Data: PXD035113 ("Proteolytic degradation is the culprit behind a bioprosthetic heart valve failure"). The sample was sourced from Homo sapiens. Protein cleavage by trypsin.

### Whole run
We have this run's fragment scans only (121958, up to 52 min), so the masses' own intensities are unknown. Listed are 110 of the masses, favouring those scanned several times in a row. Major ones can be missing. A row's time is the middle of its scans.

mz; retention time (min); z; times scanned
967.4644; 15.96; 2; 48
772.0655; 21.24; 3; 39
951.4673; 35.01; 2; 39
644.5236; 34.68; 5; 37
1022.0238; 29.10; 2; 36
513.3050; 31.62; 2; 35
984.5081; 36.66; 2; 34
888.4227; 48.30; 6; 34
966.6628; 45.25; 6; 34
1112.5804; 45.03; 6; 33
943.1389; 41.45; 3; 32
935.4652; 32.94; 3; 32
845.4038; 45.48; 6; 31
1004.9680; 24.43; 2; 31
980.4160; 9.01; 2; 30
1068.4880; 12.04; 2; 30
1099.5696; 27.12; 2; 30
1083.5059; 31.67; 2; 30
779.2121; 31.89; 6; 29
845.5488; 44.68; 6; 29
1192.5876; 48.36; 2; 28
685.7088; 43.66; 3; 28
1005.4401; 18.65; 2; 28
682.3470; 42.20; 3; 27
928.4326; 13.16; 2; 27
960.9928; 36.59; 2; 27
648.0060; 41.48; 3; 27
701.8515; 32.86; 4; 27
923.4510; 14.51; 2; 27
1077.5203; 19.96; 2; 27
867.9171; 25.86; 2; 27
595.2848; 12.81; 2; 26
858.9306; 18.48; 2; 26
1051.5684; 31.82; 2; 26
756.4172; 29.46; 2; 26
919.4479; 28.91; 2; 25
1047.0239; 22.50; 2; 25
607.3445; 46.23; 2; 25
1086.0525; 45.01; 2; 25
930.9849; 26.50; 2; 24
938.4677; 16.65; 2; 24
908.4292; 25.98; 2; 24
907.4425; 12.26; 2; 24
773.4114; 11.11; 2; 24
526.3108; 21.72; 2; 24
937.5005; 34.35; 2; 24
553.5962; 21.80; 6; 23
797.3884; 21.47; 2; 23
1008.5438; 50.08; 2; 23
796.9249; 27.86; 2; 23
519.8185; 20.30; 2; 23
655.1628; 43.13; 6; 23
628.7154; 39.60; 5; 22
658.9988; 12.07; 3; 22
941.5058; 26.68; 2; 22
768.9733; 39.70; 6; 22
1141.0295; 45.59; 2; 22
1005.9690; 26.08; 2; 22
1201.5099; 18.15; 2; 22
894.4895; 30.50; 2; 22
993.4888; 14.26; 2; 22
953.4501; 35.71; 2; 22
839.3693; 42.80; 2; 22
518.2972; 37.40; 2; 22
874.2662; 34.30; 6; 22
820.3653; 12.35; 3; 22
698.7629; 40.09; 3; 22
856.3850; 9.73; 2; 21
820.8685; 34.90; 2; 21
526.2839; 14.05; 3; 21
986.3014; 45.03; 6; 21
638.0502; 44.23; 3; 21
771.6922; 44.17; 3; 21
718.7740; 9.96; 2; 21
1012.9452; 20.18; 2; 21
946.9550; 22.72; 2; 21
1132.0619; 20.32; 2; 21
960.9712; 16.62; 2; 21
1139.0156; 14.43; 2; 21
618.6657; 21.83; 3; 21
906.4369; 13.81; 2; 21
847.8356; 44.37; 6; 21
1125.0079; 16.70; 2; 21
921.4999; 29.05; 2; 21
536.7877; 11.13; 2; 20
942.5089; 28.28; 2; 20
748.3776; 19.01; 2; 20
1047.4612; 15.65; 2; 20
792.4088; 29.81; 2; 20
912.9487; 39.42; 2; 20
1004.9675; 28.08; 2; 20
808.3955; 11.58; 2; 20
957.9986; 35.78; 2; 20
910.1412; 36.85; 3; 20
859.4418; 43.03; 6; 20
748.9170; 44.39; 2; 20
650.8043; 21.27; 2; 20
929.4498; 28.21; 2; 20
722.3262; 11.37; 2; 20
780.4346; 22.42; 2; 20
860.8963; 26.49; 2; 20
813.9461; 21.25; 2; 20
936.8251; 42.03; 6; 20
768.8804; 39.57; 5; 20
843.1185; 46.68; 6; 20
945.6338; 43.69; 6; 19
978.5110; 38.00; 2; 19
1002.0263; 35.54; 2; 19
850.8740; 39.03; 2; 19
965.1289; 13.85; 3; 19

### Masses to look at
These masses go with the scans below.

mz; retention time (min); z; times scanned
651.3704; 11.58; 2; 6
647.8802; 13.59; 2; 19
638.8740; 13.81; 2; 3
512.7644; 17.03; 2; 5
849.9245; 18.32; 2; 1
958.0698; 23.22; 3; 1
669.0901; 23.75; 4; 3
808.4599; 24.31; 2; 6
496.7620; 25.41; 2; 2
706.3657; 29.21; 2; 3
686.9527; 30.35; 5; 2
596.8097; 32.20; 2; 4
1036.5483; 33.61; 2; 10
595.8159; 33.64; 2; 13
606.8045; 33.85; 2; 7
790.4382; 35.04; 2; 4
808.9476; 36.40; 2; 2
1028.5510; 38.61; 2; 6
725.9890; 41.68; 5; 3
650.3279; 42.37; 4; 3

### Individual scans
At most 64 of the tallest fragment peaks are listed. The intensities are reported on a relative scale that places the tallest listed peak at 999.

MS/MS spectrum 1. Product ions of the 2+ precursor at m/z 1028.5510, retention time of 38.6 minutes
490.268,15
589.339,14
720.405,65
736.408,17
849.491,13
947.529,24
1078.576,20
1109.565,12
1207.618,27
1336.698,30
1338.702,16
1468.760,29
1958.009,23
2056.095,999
Match: VFKDVFLEMNIPYSVVR (fairly confident)
Interpreted peaks:
ion	m/z
b4	490.268
b5	589.339
y6	720.405
b6	736.408
b7	849.491
y8	947.529
y9	1078.576
b9	1109.565
y10	1207.618
b11	1336.698
precursor	2056.095

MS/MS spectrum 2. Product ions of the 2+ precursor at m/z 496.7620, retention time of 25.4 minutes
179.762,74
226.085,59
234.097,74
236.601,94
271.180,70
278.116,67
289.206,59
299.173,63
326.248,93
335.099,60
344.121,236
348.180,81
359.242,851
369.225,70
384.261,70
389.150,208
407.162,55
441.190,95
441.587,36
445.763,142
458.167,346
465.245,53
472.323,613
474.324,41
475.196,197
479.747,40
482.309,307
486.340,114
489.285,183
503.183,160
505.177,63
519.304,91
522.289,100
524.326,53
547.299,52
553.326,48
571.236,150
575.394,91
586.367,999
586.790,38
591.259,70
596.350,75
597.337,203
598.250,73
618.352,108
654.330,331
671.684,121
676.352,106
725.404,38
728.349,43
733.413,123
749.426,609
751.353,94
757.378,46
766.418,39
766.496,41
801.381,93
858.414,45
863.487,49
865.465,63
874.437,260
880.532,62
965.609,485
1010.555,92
Match: ENYNIALR (confident)
Interpreted peaks:
ion	m/z
b2-H2O	226.085
y2-NH3	271.180
internal-NIA	299.173
y3	359.242
b3-H2O	389.150
b3	407.162
y4	472.323
b4-H2O	503.183
y5	586.367
y6	749.426
b7-NH3	801.381
y7	863.487

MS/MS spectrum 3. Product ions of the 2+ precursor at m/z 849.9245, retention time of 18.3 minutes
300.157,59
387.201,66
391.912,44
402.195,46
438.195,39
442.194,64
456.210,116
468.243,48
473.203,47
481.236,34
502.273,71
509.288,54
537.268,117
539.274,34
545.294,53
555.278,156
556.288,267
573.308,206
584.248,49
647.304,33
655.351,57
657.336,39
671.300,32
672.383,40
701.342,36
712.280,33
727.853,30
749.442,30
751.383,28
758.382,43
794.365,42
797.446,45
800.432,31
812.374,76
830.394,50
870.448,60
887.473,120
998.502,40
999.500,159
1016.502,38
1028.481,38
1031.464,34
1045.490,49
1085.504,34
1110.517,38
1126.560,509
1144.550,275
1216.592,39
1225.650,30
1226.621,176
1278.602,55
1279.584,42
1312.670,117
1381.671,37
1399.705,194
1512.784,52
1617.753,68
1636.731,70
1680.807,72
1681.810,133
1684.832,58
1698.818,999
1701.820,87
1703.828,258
Match: DALSSVQE[Dehydrated]SQVAQQAR (leaning); or DALSS[Dehydrated]VQESQVAQQAR (doubtful)
The site of the modification is ambiguous.
Interpreted peaks, taking the likeliest candidate:
ion	m/z
b3	300.157
b5-H2O	456.210
y4	502.273
b6-H2O	555.278
y5-NH3	556.288
y5	573.308
y6-NH3	655.351
y6	672.383
b7	701.342
b8-H2O	794.365
y7	800.432
b8	812.374
y8-NH3	870.448
y8	887.473
y9	998.502
y10	1126.560
y11	1225.650
y12	1312.670
y13-H2O	1381.671
y13	1399.705
y14	1512.784

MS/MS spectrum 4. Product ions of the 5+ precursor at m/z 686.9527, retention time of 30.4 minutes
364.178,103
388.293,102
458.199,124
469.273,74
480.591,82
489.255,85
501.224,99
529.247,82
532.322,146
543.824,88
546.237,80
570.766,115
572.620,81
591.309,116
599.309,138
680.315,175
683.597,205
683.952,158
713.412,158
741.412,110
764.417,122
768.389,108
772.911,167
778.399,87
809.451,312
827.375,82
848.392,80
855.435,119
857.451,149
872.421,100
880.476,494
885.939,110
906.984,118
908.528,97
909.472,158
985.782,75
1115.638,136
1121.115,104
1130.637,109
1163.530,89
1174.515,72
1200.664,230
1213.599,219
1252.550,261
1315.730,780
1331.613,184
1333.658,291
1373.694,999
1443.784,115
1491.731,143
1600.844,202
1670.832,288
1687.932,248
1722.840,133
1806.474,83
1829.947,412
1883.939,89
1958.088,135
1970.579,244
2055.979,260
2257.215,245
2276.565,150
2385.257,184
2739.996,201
Match: FSSHGC[Carbamidomethyl]KELENALKAASGTQNNVLRGEPFIR (fairly confident)
Interpreted peaks:
ion	m/z
internal-TQNN	458.199
y4	532.322
y9²⁺	543.824
y7-NH3	857.451
b16²⁺	872.421
y10	1200.664
y14	1600.844
y15-NH3	1670.832
y17	1829.947
y22	2385.257

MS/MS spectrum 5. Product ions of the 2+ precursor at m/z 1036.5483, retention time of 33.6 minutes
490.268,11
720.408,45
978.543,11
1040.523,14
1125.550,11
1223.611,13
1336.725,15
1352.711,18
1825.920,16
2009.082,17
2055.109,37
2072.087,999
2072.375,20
Compared with scan 1, the neutral mass is about 15.99 Da heavier. The peaks in common include scan 1's b4 and y6. Shifted by that mass: that scan's b9 to 1125.550, b11 to 1352.711, y10 to 1223.611.
Match: VFKDVFLEM[Oxidation]NIPYSVVR (fairly confident)
Interpreted peaks:
ion	m/z
b4	490.268
y6	720.408
b8	978.543
b9	1125.550
y10	1223.611
b11	1352.711
y15	1825.920
precursor	2072.087

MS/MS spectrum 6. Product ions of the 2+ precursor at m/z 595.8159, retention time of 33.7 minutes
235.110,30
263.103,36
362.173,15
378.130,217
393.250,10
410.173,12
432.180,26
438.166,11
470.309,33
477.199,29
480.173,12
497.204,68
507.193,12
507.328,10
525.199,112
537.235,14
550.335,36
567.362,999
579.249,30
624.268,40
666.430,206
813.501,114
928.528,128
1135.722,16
Match: DFDFVPPVVR (confident)
Interpreted peaks:
ion	m/z
a2	235.110
b2	263.103
internal-DFV	362.173
b3	378.130
internal-VPPV	393.250
internal-FDF	410.173
y4	470.309
a4	497.204
b4-H2O	507.193
b4	525.199
y5-NH3	550.335
y5	567.362
b5	624.268
y6	666.430
y7	813.501
y8	928.528

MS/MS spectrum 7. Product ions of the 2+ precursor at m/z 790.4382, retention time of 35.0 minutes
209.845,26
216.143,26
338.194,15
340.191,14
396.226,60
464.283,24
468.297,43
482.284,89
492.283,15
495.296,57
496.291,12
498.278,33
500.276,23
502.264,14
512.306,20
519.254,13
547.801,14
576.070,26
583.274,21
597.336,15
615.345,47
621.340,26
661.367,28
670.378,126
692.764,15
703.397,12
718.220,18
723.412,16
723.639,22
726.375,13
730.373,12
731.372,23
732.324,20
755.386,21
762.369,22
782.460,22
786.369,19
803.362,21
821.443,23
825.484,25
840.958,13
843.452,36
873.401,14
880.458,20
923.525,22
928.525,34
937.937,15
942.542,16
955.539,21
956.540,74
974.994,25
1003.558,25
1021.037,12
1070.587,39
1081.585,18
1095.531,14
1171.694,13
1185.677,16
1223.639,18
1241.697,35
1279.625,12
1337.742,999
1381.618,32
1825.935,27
Match: ELPGLQVLDLSGNPK (confident)
Interpreted peaks:
ion	m/z
b3	340.191
internal-PGLQ	396.226
b5-H2O	492.283
internal-PGLQV	495.296
y5	502.264
y6-H2O	597.336
y6	615.345
y7	730.373
y8	843.452
y9	942.542
y10	1070.587
y13	1337.742

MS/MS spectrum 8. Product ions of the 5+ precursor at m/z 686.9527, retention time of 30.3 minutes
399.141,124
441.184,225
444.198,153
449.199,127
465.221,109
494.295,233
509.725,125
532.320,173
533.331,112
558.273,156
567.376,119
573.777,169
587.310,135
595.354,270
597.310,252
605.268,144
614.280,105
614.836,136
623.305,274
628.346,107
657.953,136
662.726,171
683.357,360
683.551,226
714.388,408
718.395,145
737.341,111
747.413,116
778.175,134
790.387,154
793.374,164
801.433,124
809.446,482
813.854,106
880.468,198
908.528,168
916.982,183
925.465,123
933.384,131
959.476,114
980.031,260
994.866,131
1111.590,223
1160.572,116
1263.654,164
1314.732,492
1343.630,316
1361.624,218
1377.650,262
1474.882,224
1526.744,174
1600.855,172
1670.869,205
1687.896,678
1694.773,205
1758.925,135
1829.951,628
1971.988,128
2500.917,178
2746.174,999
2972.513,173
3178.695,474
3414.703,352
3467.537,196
Same precursor as scan 4 and at about the same time. Shared peaks include that scan's y4, y14 and y17.
Match: FSSHGC[Carbamidomethyl]KELENALKAASGTQNNVLRGEPFIR (fairly confident)
Interpreted peaks:
ion	m/z
b4-H2O	441.184
y8²⁺	494.295
y4	532.320
b15³⁺	558.273
precursor-H2O⁵⁺	683.357
precursor-NH3⁵⁺	683.551
y6	718.395
b13²⁺	737.341
b8	933.384
y11	1314.732
y14	1600.855
y15-NH3	1670.869
y15	1687.896
y16	1758.925
y17	1829.951
y27	2972.513

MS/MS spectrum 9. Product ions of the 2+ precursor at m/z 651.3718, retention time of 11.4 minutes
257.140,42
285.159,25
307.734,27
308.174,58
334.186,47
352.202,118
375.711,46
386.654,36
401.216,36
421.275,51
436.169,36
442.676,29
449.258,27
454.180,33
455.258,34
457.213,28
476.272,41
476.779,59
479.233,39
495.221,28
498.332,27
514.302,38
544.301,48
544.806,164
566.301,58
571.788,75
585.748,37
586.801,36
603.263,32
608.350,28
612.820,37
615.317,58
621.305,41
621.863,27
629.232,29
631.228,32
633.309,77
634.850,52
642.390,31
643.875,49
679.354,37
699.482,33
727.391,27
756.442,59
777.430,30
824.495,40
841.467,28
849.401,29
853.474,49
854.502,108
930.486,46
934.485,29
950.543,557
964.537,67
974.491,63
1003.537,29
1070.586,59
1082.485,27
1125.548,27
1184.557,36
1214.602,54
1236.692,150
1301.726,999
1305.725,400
Match: ITHPPPQAALTR (fairly confident)
Interpreted peaks:
ion	m/z
b3-H2O	334.186
b3	352.202
b4	449.258
y5-NH3	514.302
y10²⁺	544.301
y7	756.442
y8	853.474
y9	950.543
y10-NH3	1070.586

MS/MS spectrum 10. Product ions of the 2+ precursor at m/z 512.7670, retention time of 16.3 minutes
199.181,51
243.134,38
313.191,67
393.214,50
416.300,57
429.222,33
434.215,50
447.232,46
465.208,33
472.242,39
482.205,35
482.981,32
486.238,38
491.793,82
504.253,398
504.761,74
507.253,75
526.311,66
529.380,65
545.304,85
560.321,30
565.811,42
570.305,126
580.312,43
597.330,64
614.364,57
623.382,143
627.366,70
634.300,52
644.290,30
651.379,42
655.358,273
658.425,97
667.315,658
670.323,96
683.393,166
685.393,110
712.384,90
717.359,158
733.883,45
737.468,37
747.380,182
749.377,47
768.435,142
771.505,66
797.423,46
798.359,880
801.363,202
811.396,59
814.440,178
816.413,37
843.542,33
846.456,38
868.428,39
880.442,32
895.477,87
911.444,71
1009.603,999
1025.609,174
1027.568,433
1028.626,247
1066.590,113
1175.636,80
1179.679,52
Match: LFPD[Dehydrated]FFTR (tentative)
Interpreted peaks:
ion	m/z
precursor-NH3²⁺	504.253
y4	570.305
y5	667.315
b6	749.377
y7	911.444

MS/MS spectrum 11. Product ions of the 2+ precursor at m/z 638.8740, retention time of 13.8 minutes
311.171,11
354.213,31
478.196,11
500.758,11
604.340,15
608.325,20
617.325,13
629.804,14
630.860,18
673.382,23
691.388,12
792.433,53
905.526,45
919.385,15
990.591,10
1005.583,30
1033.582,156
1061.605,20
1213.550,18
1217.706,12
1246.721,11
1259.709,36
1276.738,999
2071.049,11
Match: RPAS[Dehydrated]PISTIQPK (doubtful); or RPASPIS[Dehydrated]TIQPK (doubtful)
The site of the modification is ambiguous.
Interpreted peaks, taking the likeliest candidate:
ion	m/z
y3-H2O	354.213
y6	673.382
b7	691.388
b8	792.433
b9	905.526
y10-H2O	1005.583
b10	1033.582
precursor	1276.738

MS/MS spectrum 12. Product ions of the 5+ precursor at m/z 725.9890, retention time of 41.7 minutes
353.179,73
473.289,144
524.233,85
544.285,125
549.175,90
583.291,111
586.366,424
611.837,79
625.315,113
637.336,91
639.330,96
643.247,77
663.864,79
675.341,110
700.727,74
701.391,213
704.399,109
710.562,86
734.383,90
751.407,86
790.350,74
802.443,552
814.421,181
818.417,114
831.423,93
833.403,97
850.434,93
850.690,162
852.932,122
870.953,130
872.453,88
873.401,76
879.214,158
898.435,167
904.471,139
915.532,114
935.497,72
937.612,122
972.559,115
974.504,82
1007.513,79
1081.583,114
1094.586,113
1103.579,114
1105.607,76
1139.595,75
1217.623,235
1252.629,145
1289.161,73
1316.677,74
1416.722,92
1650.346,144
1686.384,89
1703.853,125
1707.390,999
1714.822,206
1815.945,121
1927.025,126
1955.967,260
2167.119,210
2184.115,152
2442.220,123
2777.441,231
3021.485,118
Match: LVNGQSHISLSKAEFQDALEKLNMGITDLQGLR (fairly confident)
Interpreted peaks:
ion	m/z
y4	473.289
y5	586.366
y6	701.391
y7	802.443
b25³⁺	904.471
y8	915.532
y17-NH3²⁺	935.497
y9	972.559
y19²⁺	1081.583
b30³⁺	1094.586
y10	1103.579
b21-H2O²⁺	1139.595
y11	1217.623
y23²⁺	1289.161
y30²⁺	1650.346
y31²⁺	1707.390
y25	2777.441

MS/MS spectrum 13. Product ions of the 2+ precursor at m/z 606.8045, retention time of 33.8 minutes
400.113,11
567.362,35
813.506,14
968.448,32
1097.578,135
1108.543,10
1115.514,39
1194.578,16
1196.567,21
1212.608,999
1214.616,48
Match: DFDFVPPVVR with a sodium ion in place of a proton (+21.982 Da); the site is not settled (doubtful)
Interpreted peaks:
ion	m/z
b3	400.113
y5	567.362
y7	813.506
precursor	1212.608

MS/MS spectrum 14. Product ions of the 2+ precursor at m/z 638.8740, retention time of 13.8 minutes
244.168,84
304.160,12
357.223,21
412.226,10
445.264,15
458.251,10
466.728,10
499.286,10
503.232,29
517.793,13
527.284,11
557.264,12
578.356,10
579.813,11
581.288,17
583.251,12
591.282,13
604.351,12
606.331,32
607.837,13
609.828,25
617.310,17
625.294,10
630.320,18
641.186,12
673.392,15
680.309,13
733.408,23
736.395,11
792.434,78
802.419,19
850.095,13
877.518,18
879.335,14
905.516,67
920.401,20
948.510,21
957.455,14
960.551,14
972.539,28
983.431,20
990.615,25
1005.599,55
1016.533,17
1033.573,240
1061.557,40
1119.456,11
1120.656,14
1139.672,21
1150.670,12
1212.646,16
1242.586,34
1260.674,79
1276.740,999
Match: RPAS[Dehydrated]PISTIQPK (doubtful); or RPASPIST[Dehydrated]IQPK (doubtful); or RPASPIS[Dehydrated]TIQPK (doubtful)
The site of the modification is ambiguous.
Interpreted peaks, taking the likeliest candidate:
ion	m/z
y2	244.168
b6	604.351
y6	673.392
b8	792.434
a9	877.518
b9	905.516
b10-NH3	1016.533
b10	1033.573
y11	1120.656
precursor	1276.740

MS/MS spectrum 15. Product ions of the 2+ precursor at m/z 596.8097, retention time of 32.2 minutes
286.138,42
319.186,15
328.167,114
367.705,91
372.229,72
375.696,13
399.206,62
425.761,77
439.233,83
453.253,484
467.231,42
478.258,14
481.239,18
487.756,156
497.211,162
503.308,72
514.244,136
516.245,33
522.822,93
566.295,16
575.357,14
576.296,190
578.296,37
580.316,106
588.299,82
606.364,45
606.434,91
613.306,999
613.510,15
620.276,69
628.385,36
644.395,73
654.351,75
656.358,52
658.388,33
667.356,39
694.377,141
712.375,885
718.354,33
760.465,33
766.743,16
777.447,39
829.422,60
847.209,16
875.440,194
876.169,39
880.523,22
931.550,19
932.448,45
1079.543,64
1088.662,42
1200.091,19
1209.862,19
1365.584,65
Match: LGFYVVDSHR (confident)
Interpreted peaks:
ion	m/z
y3	399.206
a4	453.253
internal-GFYV	467.231
b4	481.239
y4-NH3	497.211
y4	514.244
b5	580.316
precursor-NH3²⁺	588.299
y5	613.306
y6	712.375
y7	875.440
y9	1079.543

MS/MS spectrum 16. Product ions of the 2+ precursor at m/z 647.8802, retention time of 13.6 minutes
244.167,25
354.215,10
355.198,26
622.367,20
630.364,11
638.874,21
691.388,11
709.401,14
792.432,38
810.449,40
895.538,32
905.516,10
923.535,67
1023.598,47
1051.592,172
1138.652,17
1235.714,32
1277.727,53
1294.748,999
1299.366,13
Match: RPASPISTIQPK (confident)
Interpreted peaks:
ion	m/z
y2	244.167
y3-H2O	354.215
b6	622.367
precursor-H2O²⁺	638.874
b7-H2O	691.388
b7	709.401
b8-H2O	792.432
b8	810.449
a9	895.538
b9-H2O	905.516
b9	923.535
y10-H2O	1023.598
b10	1051.592
y11	1138.652
precursor	1294.748

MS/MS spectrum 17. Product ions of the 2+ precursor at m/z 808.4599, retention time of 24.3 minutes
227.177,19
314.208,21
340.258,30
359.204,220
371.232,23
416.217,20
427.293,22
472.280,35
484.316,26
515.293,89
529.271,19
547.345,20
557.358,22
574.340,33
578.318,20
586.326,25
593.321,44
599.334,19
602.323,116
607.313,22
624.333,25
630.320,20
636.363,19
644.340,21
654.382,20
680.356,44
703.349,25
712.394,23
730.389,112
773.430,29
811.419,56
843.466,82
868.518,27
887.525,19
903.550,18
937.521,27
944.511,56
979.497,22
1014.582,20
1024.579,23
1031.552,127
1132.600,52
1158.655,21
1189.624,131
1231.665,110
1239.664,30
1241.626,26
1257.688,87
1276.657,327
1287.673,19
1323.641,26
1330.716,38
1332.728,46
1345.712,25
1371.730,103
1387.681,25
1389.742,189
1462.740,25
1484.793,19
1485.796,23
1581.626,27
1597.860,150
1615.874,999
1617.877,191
Match: LLISSLSESPASVSIL (tentative)
Interpreted peaks:
ion	m/z
b2	227.177
y3-H2O	314.208
b3	340.258
b4	427.293
y8	773.430
b8	843.466
y12	1189.624
y13	1276.657
b14	1371.730
y14	1389.742
b15	1484.793
b15 iso1	1485.796

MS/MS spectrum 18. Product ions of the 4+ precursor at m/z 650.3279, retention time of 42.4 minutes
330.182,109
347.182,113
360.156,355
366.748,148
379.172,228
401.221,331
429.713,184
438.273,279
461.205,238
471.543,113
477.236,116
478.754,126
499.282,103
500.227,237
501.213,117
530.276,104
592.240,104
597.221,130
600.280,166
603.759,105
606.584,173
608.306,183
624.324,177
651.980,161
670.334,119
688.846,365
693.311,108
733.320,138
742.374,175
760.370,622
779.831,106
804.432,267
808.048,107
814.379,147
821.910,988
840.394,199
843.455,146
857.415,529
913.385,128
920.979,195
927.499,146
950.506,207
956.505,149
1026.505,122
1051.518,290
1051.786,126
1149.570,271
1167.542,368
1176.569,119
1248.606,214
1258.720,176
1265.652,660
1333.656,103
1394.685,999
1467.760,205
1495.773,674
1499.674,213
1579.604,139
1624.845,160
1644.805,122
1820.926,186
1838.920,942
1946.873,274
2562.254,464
Match: WLTPFDPVFTEVDTFHLDKYK (fairly confident)
Interpreted peaks:
ion	m/z
internal-PFD	360.156
b3	401.221
y3	438.273
internal-TPFD	461.205
internal-VFTE	477.236
internal-DTFH	501.213
y10-H2O²⁺	624.324
y16³⁺	651.980
y11-H2O²⁺	688.846
b6	760.370
y13²⁺	821.910
b7	857.415
y7	950.506
b8	956.505
y9-NH3	1149.570
y10-NH3	1248.606
y10	1265.652
b11	1333.656
y11	1394.685
y15-H2O	1820.926
y15	1838.920

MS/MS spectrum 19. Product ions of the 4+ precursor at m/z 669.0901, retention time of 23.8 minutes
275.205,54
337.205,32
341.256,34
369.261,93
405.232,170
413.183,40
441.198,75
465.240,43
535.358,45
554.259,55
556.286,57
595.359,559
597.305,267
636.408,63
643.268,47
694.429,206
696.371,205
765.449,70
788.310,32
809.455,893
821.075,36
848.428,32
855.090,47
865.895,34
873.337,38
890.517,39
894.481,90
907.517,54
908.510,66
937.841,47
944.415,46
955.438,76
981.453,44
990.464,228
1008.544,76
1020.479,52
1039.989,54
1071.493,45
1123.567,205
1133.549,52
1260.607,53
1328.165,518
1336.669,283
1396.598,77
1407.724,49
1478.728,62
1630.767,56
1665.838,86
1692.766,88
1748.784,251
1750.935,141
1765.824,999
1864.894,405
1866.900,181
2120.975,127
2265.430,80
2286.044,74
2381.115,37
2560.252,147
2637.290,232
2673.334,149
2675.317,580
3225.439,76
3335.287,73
Match: no peptide assigned

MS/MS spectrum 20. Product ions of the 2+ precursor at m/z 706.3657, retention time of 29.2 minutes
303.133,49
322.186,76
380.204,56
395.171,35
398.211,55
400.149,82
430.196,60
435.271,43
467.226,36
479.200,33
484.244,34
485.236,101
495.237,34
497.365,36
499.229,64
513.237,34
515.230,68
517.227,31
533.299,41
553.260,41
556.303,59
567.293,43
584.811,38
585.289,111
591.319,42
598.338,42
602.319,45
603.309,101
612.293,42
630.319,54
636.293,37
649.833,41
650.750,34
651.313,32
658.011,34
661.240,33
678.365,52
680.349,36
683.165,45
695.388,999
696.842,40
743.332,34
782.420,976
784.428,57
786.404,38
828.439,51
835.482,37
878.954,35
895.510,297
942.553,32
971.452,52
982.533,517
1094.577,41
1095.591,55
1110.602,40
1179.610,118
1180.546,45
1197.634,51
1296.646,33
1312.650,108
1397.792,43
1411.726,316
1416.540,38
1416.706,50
Match: VN[Deamidated]SQSLSPYLFR (confident)
Interpreted peaks:
ion	m/z
internal-SQS	303.133
y2	322.186
b4	430.196
y3	435.271
b5	517.227
y4	598.338
a6	602.319
b6-H2O	612.293
b6	630.319
y5-NH3	678.365
y5	695.388
y6	782.420
y7	895.510
y8	982.533
y9	1110.602
y10-H2O	1179.610
y10	1197.634
y11	1312.650
precursor	1411.726

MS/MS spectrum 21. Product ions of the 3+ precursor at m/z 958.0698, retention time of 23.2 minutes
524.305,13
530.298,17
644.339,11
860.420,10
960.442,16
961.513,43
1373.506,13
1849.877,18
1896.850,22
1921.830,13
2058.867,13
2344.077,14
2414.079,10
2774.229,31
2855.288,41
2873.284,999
Match: unidentified

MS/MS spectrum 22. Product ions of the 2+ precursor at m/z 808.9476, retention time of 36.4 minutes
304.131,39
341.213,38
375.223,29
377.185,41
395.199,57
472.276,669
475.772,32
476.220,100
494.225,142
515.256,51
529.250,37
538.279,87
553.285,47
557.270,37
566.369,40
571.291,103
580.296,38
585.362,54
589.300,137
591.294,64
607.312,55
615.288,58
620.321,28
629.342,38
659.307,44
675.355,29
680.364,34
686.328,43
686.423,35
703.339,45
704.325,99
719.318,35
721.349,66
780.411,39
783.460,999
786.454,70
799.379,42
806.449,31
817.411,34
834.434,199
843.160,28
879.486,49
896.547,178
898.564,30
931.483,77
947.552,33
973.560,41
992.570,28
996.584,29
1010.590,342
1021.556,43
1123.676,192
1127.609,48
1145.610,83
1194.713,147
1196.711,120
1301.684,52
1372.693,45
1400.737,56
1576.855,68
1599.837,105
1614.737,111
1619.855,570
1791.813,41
Match: TSSFALNLPTLPEVK (confident)
Interpreted peaks:
ion	m/z
y3	375.223
y4	472.276
b5-H2O	476.220
b5	494.225
y5	585.362
b6-H2O	589.300
b6	607.312
b7-H2O	703.339
b7-NH3	704.325
b7	721.349
y7	783.460
b8-NH3	817.411
b8	834.434
y8	896.547
b9	931.483
y9-H2O	992.570
y9	1010.590
y10	1123.676
b11-H2O	1127.609
b11	1145.610
y11	1194.713

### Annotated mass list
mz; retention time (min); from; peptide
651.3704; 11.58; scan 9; ITHPPPQAALTR
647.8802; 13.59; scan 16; RPASPISTIQPK
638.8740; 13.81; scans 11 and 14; RPAS[Dehydrated]PISTIQPK (only a guess)
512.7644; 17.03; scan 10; LFPD[Dehydrated]FFTR (only a guess)
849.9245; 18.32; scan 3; DALSSVQE[Dehydrated]SQVAQQAR (site uncertain)
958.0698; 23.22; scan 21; not assigned
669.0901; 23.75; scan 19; not assigned
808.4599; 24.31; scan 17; LLISSLSESPASVSIL (uncertain)
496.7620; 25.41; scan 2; ENYNIALR
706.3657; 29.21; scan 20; VN[Deamidated]SQSLSPYLFR
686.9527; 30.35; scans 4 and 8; FSSHGC[Carbamidomethyl]KELENALKAASGTQNNVLRGEPFIR
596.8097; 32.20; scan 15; LGFYVVDSHR
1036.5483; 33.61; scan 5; VFKDVFLEM[Oxidation]NIPYSVVR
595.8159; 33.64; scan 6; DFDFVPPVVR
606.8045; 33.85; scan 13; DFDFVPPVVR and a sodium ion in place of a proton (+21.982 Da), position not fixed by the fragments (only a guess)
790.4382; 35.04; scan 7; ELPGLQVLDLSGNPK
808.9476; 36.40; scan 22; TSSFALNLPTLPEVK
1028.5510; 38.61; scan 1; VFKDVFLEMNIPYSVVR
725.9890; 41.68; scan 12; LVNGQSHISLSKAEFQDALEKLNMGITDLQGLR
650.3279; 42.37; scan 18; WLTPFDPVFTEVDTFHLDKYK